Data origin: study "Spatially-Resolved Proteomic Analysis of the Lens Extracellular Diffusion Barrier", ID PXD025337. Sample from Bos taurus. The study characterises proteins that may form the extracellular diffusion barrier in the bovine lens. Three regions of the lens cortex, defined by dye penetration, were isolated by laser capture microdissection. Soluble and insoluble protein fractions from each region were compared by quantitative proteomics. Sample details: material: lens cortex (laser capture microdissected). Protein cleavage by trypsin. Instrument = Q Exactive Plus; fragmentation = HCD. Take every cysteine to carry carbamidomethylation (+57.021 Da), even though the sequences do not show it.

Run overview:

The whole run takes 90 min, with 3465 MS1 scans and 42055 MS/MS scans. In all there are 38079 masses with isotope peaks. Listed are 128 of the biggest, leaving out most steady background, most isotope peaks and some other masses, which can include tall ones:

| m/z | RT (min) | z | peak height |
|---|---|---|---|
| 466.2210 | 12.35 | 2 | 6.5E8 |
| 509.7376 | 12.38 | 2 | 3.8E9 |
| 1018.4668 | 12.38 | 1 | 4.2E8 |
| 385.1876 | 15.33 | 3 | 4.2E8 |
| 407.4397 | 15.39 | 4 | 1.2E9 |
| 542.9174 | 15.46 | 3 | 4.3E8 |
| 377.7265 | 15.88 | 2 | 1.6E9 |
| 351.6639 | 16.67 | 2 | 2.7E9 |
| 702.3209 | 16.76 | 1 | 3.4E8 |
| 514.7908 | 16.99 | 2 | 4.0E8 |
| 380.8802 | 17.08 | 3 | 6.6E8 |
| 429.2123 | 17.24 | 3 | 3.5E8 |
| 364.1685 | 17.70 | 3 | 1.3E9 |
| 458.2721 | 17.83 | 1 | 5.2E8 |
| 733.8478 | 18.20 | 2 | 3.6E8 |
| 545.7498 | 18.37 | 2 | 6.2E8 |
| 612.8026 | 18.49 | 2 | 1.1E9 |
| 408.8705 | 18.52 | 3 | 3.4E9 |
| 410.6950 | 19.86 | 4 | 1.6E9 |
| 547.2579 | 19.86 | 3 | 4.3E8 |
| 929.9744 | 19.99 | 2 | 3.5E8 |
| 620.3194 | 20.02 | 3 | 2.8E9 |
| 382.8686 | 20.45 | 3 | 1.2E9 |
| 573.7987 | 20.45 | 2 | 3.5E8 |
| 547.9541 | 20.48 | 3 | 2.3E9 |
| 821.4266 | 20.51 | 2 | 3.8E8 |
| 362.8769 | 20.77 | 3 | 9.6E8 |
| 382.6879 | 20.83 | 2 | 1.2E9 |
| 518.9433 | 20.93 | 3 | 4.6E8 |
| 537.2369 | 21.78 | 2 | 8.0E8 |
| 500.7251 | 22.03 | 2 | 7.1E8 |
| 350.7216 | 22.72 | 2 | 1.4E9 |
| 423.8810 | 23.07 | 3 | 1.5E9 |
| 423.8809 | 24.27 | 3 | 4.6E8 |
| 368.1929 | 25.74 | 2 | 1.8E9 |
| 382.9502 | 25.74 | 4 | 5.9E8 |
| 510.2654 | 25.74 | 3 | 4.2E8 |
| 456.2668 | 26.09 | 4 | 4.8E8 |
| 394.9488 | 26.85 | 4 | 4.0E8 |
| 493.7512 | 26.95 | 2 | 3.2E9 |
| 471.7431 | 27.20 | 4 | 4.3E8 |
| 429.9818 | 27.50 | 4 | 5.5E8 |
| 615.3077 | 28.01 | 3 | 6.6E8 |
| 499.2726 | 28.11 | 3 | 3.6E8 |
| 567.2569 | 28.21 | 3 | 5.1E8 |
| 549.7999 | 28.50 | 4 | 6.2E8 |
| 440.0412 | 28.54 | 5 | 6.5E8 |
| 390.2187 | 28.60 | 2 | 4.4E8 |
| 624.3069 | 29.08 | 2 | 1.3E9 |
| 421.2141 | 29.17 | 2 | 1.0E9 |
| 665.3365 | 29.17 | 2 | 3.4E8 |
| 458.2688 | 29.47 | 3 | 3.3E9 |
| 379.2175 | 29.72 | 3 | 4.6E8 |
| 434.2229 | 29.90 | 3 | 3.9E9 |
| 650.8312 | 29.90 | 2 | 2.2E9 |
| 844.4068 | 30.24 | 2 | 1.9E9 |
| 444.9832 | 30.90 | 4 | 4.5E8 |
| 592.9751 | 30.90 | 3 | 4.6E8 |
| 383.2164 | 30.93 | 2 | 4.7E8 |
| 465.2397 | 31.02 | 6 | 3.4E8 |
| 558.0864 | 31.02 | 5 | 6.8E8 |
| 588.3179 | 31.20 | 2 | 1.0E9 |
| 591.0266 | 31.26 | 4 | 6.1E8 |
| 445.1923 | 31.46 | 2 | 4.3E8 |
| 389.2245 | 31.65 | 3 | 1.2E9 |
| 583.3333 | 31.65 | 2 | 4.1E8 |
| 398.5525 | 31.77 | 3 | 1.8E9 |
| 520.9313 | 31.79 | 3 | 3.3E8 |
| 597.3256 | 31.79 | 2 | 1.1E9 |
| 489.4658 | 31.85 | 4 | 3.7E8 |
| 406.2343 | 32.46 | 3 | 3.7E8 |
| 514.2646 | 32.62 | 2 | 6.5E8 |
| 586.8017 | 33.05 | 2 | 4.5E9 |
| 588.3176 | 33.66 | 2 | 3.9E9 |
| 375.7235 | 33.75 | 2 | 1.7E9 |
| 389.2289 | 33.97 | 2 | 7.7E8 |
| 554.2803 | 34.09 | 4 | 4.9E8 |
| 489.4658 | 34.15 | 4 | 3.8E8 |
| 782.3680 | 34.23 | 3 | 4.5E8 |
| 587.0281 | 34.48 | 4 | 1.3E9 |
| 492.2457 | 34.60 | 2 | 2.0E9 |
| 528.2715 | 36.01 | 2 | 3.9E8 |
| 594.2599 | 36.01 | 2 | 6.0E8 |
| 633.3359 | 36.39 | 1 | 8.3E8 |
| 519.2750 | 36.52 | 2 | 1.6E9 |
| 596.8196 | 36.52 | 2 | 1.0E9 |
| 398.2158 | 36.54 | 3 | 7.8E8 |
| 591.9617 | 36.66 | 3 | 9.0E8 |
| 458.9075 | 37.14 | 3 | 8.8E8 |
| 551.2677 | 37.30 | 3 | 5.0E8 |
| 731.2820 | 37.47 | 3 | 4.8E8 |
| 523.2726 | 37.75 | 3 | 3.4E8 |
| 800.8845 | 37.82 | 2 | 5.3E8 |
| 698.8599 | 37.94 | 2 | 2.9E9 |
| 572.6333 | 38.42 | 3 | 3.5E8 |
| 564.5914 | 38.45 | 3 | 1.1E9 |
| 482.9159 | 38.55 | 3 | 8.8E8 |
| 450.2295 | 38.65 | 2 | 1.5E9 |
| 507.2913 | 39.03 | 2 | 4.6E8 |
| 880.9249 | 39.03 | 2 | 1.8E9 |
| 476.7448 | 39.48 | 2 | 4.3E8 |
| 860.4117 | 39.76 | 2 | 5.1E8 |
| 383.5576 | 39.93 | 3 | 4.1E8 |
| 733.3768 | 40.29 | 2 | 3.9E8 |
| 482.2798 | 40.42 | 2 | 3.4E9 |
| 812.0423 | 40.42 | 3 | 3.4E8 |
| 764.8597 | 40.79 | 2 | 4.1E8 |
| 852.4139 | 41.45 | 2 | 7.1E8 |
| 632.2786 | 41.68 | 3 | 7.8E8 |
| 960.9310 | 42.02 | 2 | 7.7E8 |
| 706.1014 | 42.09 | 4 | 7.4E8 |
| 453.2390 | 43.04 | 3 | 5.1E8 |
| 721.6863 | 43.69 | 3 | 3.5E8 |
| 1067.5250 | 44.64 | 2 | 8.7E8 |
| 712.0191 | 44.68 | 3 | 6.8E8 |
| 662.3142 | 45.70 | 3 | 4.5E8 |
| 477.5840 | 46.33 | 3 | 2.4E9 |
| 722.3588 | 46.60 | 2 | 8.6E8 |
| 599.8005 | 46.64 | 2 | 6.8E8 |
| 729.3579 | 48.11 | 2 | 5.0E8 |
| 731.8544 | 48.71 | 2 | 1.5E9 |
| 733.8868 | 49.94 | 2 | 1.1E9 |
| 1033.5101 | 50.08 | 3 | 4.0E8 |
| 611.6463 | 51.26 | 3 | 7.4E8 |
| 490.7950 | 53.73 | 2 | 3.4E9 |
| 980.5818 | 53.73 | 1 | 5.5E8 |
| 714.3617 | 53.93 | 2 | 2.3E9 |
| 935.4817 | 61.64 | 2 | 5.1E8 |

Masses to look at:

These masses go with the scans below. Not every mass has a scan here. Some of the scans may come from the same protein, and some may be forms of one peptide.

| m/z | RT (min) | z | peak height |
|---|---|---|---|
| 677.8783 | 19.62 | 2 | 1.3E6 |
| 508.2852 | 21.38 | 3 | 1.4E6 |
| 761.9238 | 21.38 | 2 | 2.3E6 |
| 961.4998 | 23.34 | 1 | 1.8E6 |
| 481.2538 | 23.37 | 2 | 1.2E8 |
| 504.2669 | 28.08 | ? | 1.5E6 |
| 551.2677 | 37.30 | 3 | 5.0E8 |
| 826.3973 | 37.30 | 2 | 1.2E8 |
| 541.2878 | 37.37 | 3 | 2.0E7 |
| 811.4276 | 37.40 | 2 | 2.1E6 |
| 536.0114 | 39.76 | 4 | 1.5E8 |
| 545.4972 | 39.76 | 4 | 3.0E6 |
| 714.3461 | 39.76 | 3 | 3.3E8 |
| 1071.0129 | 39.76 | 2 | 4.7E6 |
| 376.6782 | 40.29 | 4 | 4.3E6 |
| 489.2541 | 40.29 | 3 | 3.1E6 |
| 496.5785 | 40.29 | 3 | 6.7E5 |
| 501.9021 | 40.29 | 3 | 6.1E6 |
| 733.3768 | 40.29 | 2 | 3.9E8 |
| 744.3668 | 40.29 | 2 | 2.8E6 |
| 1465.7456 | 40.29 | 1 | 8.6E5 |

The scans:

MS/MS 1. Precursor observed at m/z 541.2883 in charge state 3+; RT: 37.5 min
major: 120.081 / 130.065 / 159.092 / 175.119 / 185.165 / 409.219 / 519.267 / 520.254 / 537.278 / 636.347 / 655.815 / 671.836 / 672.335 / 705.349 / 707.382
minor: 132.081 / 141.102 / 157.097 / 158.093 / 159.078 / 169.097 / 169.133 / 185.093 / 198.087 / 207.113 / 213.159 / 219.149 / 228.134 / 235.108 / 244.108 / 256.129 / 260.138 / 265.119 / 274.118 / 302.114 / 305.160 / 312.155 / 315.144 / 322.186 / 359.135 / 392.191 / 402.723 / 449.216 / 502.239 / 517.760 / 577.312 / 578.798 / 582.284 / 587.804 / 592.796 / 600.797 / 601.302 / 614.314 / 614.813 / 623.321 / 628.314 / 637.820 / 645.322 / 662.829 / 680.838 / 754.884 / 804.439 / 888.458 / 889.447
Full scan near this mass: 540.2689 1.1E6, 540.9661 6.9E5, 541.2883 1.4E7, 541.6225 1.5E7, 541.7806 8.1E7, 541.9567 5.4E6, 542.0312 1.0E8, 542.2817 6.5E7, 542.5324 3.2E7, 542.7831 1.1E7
Assignment: LVVFEQENFQGRR
Conf.: near certain, 99%
Fragment annotation: 120.081 (imm(F)), 158.093 (y1-NH3), 175.119 (y1), 185.165 (a2), 213.159 (b2), 517.760 (y8^2+), 582.284 (y9^2+), 655.815 (y10^2+), 705.349 (y11^2+), 754.884 (y12^2+)
Likely co-fragmented peptide: EYRKPVDWGAASPAVQSFR [z=4] - 322.186 (y2), 409.219 (y3), 449.216 (b3), 537.278 (y4), 577.312 (b4), 636.347 (y5), 707.382 (y6), 804.439 (y7), 888.458 (b7)

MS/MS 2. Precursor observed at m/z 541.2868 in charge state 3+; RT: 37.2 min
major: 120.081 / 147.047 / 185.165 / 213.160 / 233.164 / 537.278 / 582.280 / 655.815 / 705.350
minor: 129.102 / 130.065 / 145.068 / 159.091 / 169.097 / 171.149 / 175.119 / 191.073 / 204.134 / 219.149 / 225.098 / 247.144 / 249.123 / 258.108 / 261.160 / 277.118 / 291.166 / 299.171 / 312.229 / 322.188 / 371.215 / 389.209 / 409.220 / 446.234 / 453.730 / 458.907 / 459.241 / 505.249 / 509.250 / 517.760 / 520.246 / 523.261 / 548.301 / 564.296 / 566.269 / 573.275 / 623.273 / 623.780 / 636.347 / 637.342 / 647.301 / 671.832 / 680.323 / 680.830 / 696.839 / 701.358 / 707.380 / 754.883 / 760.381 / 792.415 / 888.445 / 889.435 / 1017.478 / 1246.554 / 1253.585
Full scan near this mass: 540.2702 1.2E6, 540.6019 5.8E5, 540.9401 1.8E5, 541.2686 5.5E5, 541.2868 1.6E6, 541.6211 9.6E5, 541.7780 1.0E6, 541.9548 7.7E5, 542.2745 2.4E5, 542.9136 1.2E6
Same precursor as scan 1 and at about the same time. Shared peaks include that scan's b2, y1, y8^2+, y9^2+, y10^2+, y11^2+ and y12^2+.
Assignment: LVVFEQENFQGRR
Conf.: near certain, 99%
Fragment annotation: 120.081 (imm(F)), 175.119 (y1), 185.165 (a2), 213.160 (b2), 219.149 (internal VF-CO), 247.144 (internal VF), 249.123 (internal FE-CO), 258.108 (internal EQ), 277.118 (internal FE), 312.229 (b3), 371.215 (y3-NH3), 389.209 (y6^2+), 453.730 (y7^2+), 509.250 (y8-NH3^2+), 517.760 (y8^2+), 573.275 (y9-H2O^2+), 582.280 (y9^2+), 647.301 (y10-NH3^2+), 655.815 (y10^2+), 696.839 (y11-NH3^2+), 705.350 (y11^2+), 754.883 (y12^2+), 760.381 (y6-NH3), 888.445 (y7-H2O), 889.435 (y7-NH3), 1017.478 (y8-NH3)
Likely co-fragmented peptide: EYRKPVDWGAASPAVQSFR [z=4] - 322.188 (y2), 409.220 (y3), 537.278 (y4), 636.347 (y5), 707.380 (y6)

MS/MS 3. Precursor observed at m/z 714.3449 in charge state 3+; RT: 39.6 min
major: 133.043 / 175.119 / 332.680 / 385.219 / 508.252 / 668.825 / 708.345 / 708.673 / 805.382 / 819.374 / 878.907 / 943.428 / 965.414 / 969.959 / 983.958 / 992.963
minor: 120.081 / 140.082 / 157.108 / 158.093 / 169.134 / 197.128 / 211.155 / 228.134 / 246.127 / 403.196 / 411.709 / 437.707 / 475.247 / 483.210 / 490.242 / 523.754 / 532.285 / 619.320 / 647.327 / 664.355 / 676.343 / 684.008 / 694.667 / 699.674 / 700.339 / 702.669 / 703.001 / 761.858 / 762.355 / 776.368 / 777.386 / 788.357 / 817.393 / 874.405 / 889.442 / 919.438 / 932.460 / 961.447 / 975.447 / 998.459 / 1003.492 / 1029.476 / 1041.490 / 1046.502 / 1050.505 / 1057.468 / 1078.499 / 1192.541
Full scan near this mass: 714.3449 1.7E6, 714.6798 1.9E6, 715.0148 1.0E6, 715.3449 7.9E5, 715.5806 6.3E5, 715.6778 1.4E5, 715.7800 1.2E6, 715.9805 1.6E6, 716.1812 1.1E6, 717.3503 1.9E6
Assignment: RVEFSGECLNLGDRGFER
Conf.: near certain, 99%
Fragment annotation: 120.081 (b2-NH3^2+), 133.043 (imm(C(cam))), 157.108 (y1-H2O), 158.093 (y1-NH3), 175.119 (y1), 228.134 (internal LN), 332.680 (y5^2+), 385.219 (b3), 403.196 (b7^2+), 475.247 (y8^2+), 483.210 (b8^2+), 490.242 (y4-H2O), 508.252 (y4), 523.754 (y9-NH3^2+), 532.285 (b4), 619.320 (b5), 647.327 (y5-NH3), 664.355 (y5), 668.825 (y11^2+), 676.343 (b6), 708.345 (precursor-H2O^3+), 708.673 (precursor-NH3^3+), 761.858 (y13^2+), 762.355 (y6-NH3), 777.386 (a7), 788.357 (b7-NH3), 805.382 (b7), 817.393 (b14^2+), 819.374 (y7-NH3), 878.907 (y15^2+), 919.438 (b16^2+), 932.460 (y8-NH3), 943.428 (y16^2+), 965.414 (b8), 975.447 (b17-NH3^2+), 983.958 (b17^2+), 992.963 (y17^2+), 1046.502 (y9-NH3), 1050.505 (a9), 1078.499 (b9), 1192.541 (b10)

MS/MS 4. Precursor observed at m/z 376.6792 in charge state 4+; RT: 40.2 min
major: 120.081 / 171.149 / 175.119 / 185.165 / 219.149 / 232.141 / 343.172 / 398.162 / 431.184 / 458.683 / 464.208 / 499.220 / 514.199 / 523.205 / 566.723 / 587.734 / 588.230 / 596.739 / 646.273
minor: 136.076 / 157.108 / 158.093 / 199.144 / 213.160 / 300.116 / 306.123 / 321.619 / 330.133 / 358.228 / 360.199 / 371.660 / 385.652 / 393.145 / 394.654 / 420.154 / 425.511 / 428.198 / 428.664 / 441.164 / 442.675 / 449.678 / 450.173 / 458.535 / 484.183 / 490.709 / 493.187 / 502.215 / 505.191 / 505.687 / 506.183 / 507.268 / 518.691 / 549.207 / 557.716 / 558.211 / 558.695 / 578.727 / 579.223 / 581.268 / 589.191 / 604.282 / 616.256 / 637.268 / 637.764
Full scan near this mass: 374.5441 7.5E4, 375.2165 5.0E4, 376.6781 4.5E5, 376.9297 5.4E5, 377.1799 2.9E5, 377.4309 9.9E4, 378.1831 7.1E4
Against scan 2, the neutral mass is about 118.15 Da lighter. Shared peaks include scan 2's b2 and y1. Moved by the same mass, divided by the ion's charge: that scan's y7^2+ to 394.654 (y6^2+ here), y8^2+ to 458.683 (y7^2+ here), y9^2+ to 523.205 (y8^2+ here), y10^2+ to 596.739 (y9^2+ here), y11^2+ to 646.273 (y10^2+ here).
Assignment: LVVFEQENFQGR and a calcium ion in place of two protons (+37.947 Da), position not fixed by the fragments
Conf.: very likely, 90%
Fragment annotation: 120.081 (imm(F)), 157.108 (y1-H2O), 158.093 (y1-NH3), 171.149 (internal VV-CO), 175.119 (y1), 185.165 (a2), 199.144 (internal VV), 213.160 (b2), 232.141 (y2), 343.172 (y3-NH3), 360.199 (y3), 385.652 (y6-H2O^2+), 394.654 (y6^2+), 449.678 (y7-H2O^2+), 450.173 (y7-NH3^2+), 458.683 (y7^2+), 507.268 (y4), 514.199 (y8-H2O^2+), 523.205 (y8^2+), 587.734 (y9-H2O^2+), 588.230 (y9-NH3^2+), 596.739 (y9^2+), 604.282 (y5-NH3), 637.268 (y10-H2O^2+), 637.764 (y10-NH3^2+), 646.273 (y10^2+)

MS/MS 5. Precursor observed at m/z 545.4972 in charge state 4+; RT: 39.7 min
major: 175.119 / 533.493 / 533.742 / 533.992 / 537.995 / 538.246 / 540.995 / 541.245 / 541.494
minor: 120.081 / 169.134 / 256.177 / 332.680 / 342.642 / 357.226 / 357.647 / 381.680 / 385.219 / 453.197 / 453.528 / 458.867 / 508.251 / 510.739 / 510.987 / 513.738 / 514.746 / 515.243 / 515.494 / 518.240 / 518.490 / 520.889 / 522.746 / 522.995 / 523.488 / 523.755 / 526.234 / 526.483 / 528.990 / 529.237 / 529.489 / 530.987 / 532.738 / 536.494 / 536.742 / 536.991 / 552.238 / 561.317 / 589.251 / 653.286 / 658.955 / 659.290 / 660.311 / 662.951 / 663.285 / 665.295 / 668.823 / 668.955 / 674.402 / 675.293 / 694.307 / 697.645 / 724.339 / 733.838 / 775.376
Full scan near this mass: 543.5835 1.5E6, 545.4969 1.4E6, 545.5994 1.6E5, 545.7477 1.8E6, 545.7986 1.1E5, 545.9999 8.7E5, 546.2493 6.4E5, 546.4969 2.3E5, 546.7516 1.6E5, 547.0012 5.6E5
Assignment: RVEFSGECLNLGDRGFER and a calcium ion in place of two protons (+37.947 Da), position not fixed by the fragments
Conf.: toss-up, 40%
Lower-ranked matches: another sequence or form (toss-up, 60%)
Fragment annotation: 120.081 (b2-NH3^2+), 175.119 (y1), 256.177 (b2), 332.680 (y5^2+), 357.226 (a3), 381.680 (y6-NH3^2+), 385.219 (b3), 508.251 (y4), 520.889 (y13^3+), 523.755 (y9-NH3^2+), 540.995 (precursor-H2O^4+), 541.245 (precursor-NH3^4+), 541.494 (precursor-NH3^4+ isotope), 660.311 (y11-NH3^2+), 663.285 (b11-H2O^2+), 668.823 (y11^2+), 668.955 (b17^3+)

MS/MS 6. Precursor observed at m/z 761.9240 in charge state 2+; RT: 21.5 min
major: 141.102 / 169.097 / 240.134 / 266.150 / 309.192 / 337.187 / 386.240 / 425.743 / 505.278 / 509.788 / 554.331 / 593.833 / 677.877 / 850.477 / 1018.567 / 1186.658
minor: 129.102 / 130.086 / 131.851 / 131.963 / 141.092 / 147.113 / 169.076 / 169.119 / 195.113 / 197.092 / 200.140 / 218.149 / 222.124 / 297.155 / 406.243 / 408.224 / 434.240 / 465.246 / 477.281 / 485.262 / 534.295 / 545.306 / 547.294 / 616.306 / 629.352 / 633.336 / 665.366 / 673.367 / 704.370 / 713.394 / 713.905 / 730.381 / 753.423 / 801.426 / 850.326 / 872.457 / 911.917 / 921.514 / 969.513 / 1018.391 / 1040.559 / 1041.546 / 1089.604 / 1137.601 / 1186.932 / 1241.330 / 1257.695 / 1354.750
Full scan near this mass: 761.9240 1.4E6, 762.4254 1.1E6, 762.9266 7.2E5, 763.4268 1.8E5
Assignment: PAPAPAPAPAQPAPAAK
Conf.: near certain, 99%
Fragment annotation: 129.102 (y1-H2O), 130.086 (y1-NH3), 141.102 (a2), 147.113 (y1), 169.097 (b2), 200.140 (y2-H2O), 218.149 (y2), 240.134 (internal APA), 266.150 (b3), 297.155 (internal PAQ), 309.192 (a4), 337.187 (b4), 386.240 (y4), 406.243 (a5), 408.224 (internal PAPAA), 425.743 (y9^2+), 434.240 (b5), 465.246 (internal PAPAQ), 477.281 (a6), 505.278 (b6), 509.788 (y11^2+), 545.306 (y12^2+), 554.331 (y6), 593.833 (y13^2+), 629.352 (y14^2+), 665.366 (y7-NH3), 673.367 (b8), 677.877 (y15^2+), 713.394 (y16^2+), 753.423 (y8), 850.477 (y9), 921.514 (y10), 969.513 (b11), 1018.567 (y11), 1089.604 (y12), 1137.601 (b13), 1186.658 (y13), 1257.695 (y14), 1354.750 (y15)

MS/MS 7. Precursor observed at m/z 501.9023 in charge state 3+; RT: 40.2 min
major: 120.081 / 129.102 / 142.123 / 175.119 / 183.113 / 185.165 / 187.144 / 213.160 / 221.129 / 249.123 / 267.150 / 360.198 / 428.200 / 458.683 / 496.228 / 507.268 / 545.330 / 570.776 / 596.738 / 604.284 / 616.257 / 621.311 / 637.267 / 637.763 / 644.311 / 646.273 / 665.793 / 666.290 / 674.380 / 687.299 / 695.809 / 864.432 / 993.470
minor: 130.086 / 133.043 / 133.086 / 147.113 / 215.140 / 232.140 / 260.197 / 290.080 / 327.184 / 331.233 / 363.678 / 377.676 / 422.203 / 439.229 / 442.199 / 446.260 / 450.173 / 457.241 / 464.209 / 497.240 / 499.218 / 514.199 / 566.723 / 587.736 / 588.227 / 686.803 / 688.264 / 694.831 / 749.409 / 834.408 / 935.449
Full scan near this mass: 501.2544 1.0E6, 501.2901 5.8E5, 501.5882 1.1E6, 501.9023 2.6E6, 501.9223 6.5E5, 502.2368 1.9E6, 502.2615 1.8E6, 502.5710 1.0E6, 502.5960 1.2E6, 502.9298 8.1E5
The same neutral mass as scan 4, at another charge and at about the same time. Recurring here: scan 4's b2, y1, y2, y3, y4, y7^2+, y9^2+ and y10^2+.
Assignment: LVVFEQENFQGR with a calcium ion in place of two protons (+37.947 Da); the site is not settled
Conf.: very likely, 90%
Fragment annotation: 120.081 (imm(F)), 175.119 (y1), 185.165 (a2), 213.160 (b2), 232.140 (y2), 360.198 (y3), 450.173 (y7-NH3^2+), 458.683 (y7^2+), 464.209 (y11^3+), 496.228 (precursor-NH3^3+), 507.268 (y4), 514.199 (y8-H2O^2+), 587.736 (y9-H2O^2+), 588.227 (y9-NH3^2+), 596.738 (y9^2+), 604.284 (y5-NH3), 621.311 (y5), 637.267 (y10-H2O^2+), 637.763 (y10-NH3^2+), 646.273 (y10^2+), 686.803 (y11-H2O^2+), 687.299 (y11-NH3^2+), 695.809 (y11^2+)

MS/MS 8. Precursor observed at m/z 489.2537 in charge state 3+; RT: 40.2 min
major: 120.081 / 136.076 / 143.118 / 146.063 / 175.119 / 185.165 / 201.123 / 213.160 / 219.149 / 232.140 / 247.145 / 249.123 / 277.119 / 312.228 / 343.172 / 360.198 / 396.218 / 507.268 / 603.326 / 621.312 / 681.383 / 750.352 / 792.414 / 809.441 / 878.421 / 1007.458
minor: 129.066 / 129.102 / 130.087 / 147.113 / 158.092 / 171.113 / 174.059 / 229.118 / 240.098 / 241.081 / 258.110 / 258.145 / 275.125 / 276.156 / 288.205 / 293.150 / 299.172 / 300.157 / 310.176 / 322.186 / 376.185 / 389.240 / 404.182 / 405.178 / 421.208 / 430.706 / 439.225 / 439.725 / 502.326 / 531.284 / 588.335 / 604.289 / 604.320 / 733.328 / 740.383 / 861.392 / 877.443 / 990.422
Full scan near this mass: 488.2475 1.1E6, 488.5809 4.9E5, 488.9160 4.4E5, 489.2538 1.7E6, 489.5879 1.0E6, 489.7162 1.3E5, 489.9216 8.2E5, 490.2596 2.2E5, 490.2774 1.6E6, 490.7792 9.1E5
Compared with scan 7, the neutral mass is about 37.95 Da lighter. Recurring here: that scan's b2, y1, y2, y3, y4 and y5.
Assignment: LVVFEQENFQGR
Conf.: near certain, 99%
Fragment annotation: 120.081 (imm(F)), 158.092 (y1-NH3), 175.119 (y1), 185.165 (a2), 213.160 (b2), 219.149 (internal VF-CO), 232.140 (y2), 240.098 (internal EQ-H2O), 247.145 (internal VF), 249.123 (internal FE-CO), 258.110 (internal EQ), 277.119 (internal FE), 312.228 (b3), 343.172 (y3-NH3), 360.198 (y3), 376.185 (internal VFE), 405.178 (internal FEQ), 430.706 (y7-H2O^2+), 507.268 (y4), 588.335 (b5), 604.289 (y5-NH3), 621.312 (y5), 733.328 (y6-NH3), 750.352 (y6), 861.392 (y7-NH3), 990.422 (y8-NH3), 1007.458 (y8)

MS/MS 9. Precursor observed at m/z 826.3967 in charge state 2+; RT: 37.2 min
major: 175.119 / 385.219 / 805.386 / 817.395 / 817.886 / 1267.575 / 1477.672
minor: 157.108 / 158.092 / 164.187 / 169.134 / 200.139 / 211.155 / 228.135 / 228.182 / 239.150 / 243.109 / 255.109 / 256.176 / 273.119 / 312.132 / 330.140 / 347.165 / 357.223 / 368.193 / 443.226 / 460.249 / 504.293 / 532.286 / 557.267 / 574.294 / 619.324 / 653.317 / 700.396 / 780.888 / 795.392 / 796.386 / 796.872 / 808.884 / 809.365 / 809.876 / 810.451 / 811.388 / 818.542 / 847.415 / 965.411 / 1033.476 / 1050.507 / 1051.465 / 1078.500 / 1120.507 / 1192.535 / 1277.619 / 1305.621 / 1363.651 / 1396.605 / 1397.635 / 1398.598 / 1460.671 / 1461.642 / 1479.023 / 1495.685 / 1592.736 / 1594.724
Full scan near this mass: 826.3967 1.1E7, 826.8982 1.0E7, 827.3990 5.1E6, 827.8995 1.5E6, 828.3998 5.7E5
Against scan 3, this peptide measures about 489.23 Da lighter. Shared peaks include that scan's b3, b4, b5, b7, b8, b9, b10 and y1.
Assignment: RVEFSGECLNLGDR
Conf.: near certain, 99%
Fragment annotation: 157.108 (y1-H2O), 158.092 (y1-NH3), 175.119 (y1), 200.139 (internal LN-CO), 228.135 (internal LN), 228.182 (a2), 239.150 (b2-NH3), 256.176 (b2), 273.119 (y2-NH3), 330.140 (y3-NH3), 347.165 (y3), 357.223 (a3), 368.193 (b3-NH3), 385.219 (b3), 443.226 (y4-NH3), 460.249 (y4), 504.293 (a4), 532.286 (b4), 557.267 (y5-NH3), 574.294 (y5), 619.324 (b5), 653.317 (b11^2+), 805.386 (b7), 817.395 (precursor-H2O^2+), 817.886 (precursor-NH3^2+), 847.415 (y7), 965.411 (b8), 1033.476 (y9), 1050.507 (a9), 1078.500 (b9), 1120.507 (y10), 1192.535 (b10), 1267.575 (y11), 1305.621 (b11), 1396.605 (y12), 1477.672 (b13), 1495.685 (y13)

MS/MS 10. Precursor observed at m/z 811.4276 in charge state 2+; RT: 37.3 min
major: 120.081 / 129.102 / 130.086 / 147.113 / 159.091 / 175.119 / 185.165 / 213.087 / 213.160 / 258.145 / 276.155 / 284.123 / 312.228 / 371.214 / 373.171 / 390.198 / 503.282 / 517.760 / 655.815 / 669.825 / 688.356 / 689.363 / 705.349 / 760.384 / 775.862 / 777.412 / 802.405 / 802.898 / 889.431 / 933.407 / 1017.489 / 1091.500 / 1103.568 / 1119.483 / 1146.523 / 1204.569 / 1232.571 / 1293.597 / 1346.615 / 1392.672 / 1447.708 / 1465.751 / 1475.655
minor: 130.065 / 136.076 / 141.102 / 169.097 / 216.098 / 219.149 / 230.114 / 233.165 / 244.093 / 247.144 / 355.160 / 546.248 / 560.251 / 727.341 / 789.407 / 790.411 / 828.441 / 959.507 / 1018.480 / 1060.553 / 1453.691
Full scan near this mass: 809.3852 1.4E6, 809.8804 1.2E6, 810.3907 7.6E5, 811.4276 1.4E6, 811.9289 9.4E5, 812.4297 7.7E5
The same neutral mass as scan 2, in a different charge state and at about the same time. The peaks in common include scan 2's b2, b3, y1, y8^2+, y10^2+ and y11^2+.
Assignment: LVVFEQENFQGRR
Conf.: very likely, 90%
Fragment annotation: 120.081 (imm(F)), 175.119 (y1), 185.165 (a2), 213.160 (b2), 312.228 (b3), 371.214 (y3-NH3), 517.760 (y8^2+), 655.815 (y10^2+), 705.349 (y11^2+), 760.384 (y6-NH3), 777.412 (y6), 889.431 (y7-NH3), 1017.489 (y8-NH3), 1146.523 (y9-NH3), 1293.597 (y10-NH3), 1392.672 (y11-NH3)

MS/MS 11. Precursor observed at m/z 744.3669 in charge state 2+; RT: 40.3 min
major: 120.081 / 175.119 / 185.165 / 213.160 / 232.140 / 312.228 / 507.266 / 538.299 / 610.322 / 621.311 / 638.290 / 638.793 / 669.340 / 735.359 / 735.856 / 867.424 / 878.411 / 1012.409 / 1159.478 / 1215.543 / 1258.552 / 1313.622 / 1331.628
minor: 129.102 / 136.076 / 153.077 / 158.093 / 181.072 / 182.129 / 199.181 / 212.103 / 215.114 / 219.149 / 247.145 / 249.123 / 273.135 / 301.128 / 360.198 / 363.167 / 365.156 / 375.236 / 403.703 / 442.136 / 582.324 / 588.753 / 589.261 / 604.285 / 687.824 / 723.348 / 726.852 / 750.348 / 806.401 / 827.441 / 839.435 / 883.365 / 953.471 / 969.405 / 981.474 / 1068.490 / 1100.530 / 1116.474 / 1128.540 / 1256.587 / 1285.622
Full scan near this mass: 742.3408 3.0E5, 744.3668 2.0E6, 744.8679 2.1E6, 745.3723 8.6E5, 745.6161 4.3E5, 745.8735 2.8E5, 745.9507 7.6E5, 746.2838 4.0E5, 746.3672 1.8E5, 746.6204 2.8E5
Relative to scan 8, the neutral mass is about 21.98 Da heavier. The peaks in common include scan 8's b2, b3, y1, y2, y3, y4, y5 and y6. Shifted by that mass: scan 8's b5 to 610.322.
Assignment: LVVFEQENFQGR + a sodium ion in place of a proton (+21.982 Da) (site open)
Conf.: very likely, 90%
Fragment annotation: 120.081 (imm(F)), 158.093 (y1-NH3), 175.119 (y1), 185.165 (a2), 213.160 (b2), 215.114 (y2-NH3), 219.149 (internal VF-CO), 232.140 (y2), 247.145 (internal VF), 312.228 (b3), 360.198 (y3), 507.266 (y4), 582.324 (a5), 588.753 (y9^2+), 604.285 (y5-NH3), 610.322 (b5), 621.311 (y5), 638.290 (y10^2+), 638.793 (y10^2+ isotope), 687.824 (y11^2+), 735.359 (precursor-H2O^2+), 735.856 (precursor-NH3^2+), 750.348 (y6), 867.424 (b7), 878.411 (y7), 953.471 (a8), 981.474 (b8), 1012.409 (y8-NH3), 1128.540 (b9), 1159.478 (y9-NH3), 1256.587 (b10), 1258.552 (y10-NH3), 1285.622 (a11), 1313.622 (b11)

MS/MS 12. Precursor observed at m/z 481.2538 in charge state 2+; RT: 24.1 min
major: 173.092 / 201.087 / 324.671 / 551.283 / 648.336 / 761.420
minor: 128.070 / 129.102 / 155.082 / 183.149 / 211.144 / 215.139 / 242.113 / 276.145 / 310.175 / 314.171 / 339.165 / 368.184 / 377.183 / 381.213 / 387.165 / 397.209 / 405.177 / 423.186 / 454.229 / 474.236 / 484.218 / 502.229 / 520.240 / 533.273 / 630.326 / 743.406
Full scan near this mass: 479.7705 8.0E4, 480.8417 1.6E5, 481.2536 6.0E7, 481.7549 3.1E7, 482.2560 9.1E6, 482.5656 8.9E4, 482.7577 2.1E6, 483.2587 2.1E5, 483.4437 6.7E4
Assignment: AELPPGSYK
Conf.: near certain, 99%
Fragment annotation: 129.102 (y1-H2O), 155.082 (internal PG), 173.092 (a2), 183.149 (internal LP-CO), 201.087 (b2), 211.144 (internal LP), 242.113 (internal PGS), 276.145 (y5^2+), 310.175 (y2), 314.171 (b3), 324.671 (y6^2+), 339.165 (internal PPGS), 381.213 (y7^2+), 397.209 (y3), 405.177 (internal PGSY), 454.229 (y4), 502.229 (internal PPGSY), 533.273 (y5-H2O), 551.283 (y5), 630.326 (y6-H2O), 648.336 (y6), 743.406 (y7-H2O), 761.420 (y7)

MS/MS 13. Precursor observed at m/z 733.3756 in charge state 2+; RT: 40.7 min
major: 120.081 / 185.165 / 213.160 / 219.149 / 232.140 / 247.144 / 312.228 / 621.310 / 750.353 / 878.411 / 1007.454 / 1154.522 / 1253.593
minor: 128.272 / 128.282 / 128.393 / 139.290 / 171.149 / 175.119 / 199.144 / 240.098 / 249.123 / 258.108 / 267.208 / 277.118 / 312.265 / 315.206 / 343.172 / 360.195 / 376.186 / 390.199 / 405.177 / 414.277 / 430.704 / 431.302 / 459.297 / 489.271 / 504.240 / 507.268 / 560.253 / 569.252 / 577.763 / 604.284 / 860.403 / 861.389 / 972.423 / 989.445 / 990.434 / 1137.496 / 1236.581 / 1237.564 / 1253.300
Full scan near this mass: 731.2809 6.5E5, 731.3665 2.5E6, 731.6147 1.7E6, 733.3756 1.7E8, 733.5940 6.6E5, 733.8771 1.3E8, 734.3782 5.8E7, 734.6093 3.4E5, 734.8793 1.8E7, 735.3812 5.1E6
The same neutral mass as scan 8, at another charge and at about the same time. Recurring here: that scan's b3, y1, y2, y3, y4, y5, y6 and y8.
Assignment: LVVFEQENFQGR
Conf.: near certain, 99%
Fragment annotation: 120.081 (imm(F)), 171.149 (internal VV-CO), 175.119 (y1), 185.165 (a2), 199.144 (internal VV), 213.160 (b2), 219.149 (internal VF-CO), 232.140 (y2), 240.098 (internal EQ-H2O), 247.144 (internal VF), 249.123 (internal FE-CO), 258.108 (internal EQ), 277.118 (internal FE), 312.228 (b3), 343.172 (y3-NH3), 360.195 (y3), 376.186 (internal VFE), 405.177 (internal FEQ), 430.704 (y7-H2O^2+), 431.302 (a4), 459.297 (b4), 507.268 (y4), 569.252 (y9-NH3^2+), 577.763 (y9^2+), 604.284 (y5-NH3), 621.310 (y5), 750.353 (y6), 860.403 (y7-H2O), 861.389 (y7-NH3), 878.411 (y7), 989.445 (y8-H2O), 990.434 (y8-NH3), 1007.454 (y8), 1137.496 (y9-NH3), 1154.522 (y9), 1253.593 (y10)

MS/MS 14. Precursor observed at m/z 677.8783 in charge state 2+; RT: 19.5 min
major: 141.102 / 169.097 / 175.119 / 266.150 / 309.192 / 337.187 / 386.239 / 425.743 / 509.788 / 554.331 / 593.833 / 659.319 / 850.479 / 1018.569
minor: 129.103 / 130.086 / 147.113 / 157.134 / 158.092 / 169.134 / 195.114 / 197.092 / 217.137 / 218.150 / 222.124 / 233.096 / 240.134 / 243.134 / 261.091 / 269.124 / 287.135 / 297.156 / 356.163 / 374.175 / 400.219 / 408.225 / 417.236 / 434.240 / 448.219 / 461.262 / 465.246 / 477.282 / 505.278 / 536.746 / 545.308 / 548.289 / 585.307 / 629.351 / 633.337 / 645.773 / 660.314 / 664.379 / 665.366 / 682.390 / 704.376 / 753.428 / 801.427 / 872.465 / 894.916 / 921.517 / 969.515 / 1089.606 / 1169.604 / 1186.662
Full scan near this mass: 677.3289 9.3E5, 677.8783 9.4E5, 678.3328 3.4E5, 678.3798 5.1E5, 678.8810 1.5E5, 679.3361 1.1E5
Compared with scan 6, the neutral mass is about 168.09 Da lighter. Recurring here: scan 6's y10, y11, y11^2+, y12, y12^2+, y13, y13^2+ and y14^2+. Moved by the same mass: that scan's b11 to 801.427 (b9 here), b13 to 969.515 (b11 here).
Assignment: PAPAPAPAQPAPAAK
Conf.: near certain, 99%
Fragment annotation: 129.103 (y1-H2O), 130.086 (y1-NH3), 141.102 (a2), 147.113 (y1), 169.097 (b2), 218.150 (y2), 240.134 (internal APA), 266.150 (b3), 297.156 (internal PAQ), 309.192 (a4), 337.187 (b4), 386.239 (y4), 408.225 (internal PAPAA), 425.743 (y9^2+), 434.240 (b5), 461.262 (y10^2+), 465.246 (internal PAPAQ), 477.282 (a6), 505.278 (b6), 509.788 (y11^2+), 545.308 (y12^2+), 554.331 (y6), 593.833 (y13^2+), 629.351 (y14^2+), 665.366 (y7-NH3), 682.390 (y7), 753.428 (y8), 801.427 (b9), 850.479 (y9), 921.517 (y10), 969.515 (b11), 1018.569 (y11), 1089.606 (y12), 1186.662 (y13)

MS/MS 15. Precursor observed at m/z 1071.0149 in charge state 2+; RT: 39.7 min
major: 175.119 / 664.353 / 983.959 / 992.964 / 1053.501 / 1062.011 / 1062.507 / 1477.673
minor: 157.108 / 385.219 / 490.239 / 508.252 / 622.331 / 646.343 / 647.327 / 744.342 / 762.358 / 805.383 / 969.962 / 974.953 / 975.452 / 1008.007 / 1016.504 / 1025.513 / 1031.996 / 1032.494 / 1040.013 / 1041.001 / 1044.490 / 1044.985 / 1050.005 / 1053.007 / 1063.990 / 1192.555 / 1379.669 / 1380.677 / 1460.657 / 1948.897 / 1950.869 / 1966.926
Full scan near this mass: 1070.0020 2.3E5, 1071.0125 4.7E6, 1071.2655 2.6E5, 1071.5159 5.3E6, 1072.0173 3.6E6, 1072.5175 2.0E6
The same neutral mass as scan 3, at another charge and at about the same time. Shared peaks include that scan's b3, b7, b17^2+, y1, y4, y5 and y17^2+.
Assignment: RVEFSGECLNLGDRGFER
Conf.: very likely, 90%
Fragment annotation: 157.108 (y1-H2O), 175.119 (y1), 385.219 (b3), 490.239 (y4-H2O), 508.252 (y4), 646.343 (y5-H2O), 647.327 (y5-NH3), 664.353 (y5), 762.358 (y6-NH3), 805.383 (b7), 974.953 (b17-H2O^2+), 975.452 (b17-NH3^2+), 983.959 (b17^2+), 992.964 (y17^2+), 1062.011 (precursor-H2O^2+), 1062.507 (precursor-NH3^2+), 1460.657 (b13-NH3), 1477.673 (b13), 1948.897 (b17-H2O), 1966.926 (b17)

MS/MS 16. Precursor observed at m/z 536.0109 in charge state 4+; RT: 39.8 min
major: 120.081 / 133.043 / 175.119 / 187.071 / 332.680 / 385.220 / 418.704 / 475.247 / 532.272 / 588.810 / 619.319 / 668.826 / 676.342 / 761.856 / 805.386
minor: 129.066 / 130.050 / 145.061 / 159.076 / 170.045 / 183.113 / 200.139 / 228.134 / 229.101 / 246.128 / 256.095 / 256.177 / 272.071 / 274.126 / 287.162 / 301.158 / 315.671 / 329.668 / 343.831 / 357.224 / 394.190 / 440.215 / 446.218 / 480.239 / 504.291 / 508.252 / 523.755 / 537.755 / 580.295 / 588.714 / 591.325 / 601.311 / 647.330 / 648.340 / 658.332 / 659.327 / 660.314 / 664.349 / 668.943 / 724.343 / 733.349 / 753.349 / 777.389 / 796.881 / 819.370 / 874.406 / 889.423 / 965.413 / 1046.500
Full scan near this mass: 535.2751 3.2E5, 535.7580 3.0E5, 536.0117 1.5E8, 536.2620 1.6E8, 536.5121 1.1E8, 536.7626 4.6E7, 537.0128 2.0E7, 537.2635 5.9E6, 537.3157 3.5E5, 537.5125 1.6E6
The same neutral mass as scan 15, at another charge and at about the same time. Shared peaks include scan 15's b3, b7, y1, y4 and y5.
Assignment: RVEFSGECLNLGDRGFER
Conf.: near certain, 99%
Fragment annotation: 120.081 (b2-NH3^2+), 133.043 (imm(C(cam))), 145.061 (internal SG), 159.076 (internal GE-CO), 175.119 (y1), 187.071 (internal GE), 200.139 (internal LN-CO), 228.134 (internal LN), 256.177 (b2), 301.158 (b5-H2O^2+), 329.668 (b6-H2O^2+), 332.680 (y5^2+), 357.224 (a3), 385.220 (b3), 394.190 (b7-H2O^2+), 418.704 (y7^2+), 446.218 (y11^3+), 475.247 (y8^2+), 508.252 (y4), 523.755 (y9-NH3^2+), 532.272 (y9^2+), 580.295 (y10-NH3^2+), 588.810 (y10^2+), 591.325 (a5), 601.311 (b5-H2O), 619.319 (b5), 647.330 (y5-NH3), 658.332 (b6-H2O), 660.314 (y11-NH3^2+), 664.349 (y5), 668.826 (y11^2+), 676.342 (b6), 724.343 (y12-H2O^2+), 733.349 (y12^2+), 753.349 (y13-NH3^2+), 761.856 (y13^2+), 777.389 (a7), 805.386 (b7), 819.370 (y7-NH3), 965.413 (b8), 1046.500 (y9-NH3)

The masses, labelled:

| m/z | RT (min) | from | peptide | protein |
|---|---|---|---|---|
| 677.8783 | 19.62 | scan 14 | PAPAPAPAQPAPAAK | CRYBB1 |
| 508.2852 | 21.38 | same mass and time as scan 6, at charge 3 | PAPAPAPAPAQPAPAAK | CRYBB1 |
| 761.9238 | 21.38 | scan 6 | PAPAPAPAPAQPAPAAK | CRYBB1 |
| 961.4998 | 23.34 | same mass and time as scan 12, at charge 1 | AELPPGSYK | CRYBB1 |
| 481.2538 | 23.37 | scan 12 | AELPPGSYK | CRYBB1 |
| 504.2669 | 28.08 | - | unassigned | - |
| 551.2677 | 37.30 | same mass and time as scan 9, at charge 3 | RVEFSGECLNLGDR | CRYBB1 |
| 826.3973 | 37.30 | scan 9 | RVEFSGECLNLGDR | CRYBB1 |
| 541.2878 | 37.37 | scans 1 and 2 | LVVFEQENFQGRR | CRYBB1 |
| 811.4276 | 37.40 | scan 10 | LVVFEQENFQGRR | CRYBB1 |
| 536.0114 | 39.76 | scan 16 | RVEFSGECLNLGDRGFER | CRYBB1 |
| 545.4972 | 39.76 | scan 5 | RVEFSGECLNLGDRGFER plus a calcium ion in place of two protons (+37.947 Da), site not determined (only a guess) | CRYBB1, if the peptide is right |
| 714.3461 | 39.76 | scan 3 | RVEFSGECLNLGDRGFER | CRYBB1 |
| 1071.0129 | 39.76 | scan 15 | RVEFSGECLNLGDRGFER | CRYBB1 |
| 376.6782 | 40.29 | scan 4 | LVVFEQENFQGR + a calcium ion in place of two protons (+37.947 Da) (site open) | CRYBB1 |
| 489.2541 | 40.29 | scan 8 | LVVFEQENFQGR | CRYBB1 |
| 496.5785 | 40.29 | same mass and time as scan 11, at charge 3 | LVVFEQENFQGR and a sodium ion in place of a proton (+21.982 Da), position not fixed by the fragments | CRYBB1 |
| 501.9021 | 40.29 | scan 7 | LVVFEQENFQGR with a calcium ion in place of two protons (+37.947 Da) (unlocalised) | CRYBB1 |
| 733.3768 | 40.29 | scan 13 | LVVFEQENFQGR | CRYBB1 |
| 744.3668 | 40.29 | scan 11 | LVVFEQENFQGR with a sodium ion in place of a proton (+21.982 Da); the site is not settled | CRYBB1 |
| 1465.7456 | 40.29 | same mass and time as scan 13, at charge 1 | LVVFEQENFQGR | CRYBB1 |

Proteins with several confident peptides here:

- Scans 1, 2, 3, 4, 6, 7, 8, 9, 10, 11, 12, 13, 14, 15 and 16: 7 peptides of Beta-crystallin B1 (CRYBB1, P07318). These scans cover residues 36-91 of its 253 residues. Scan 5 may belong here too.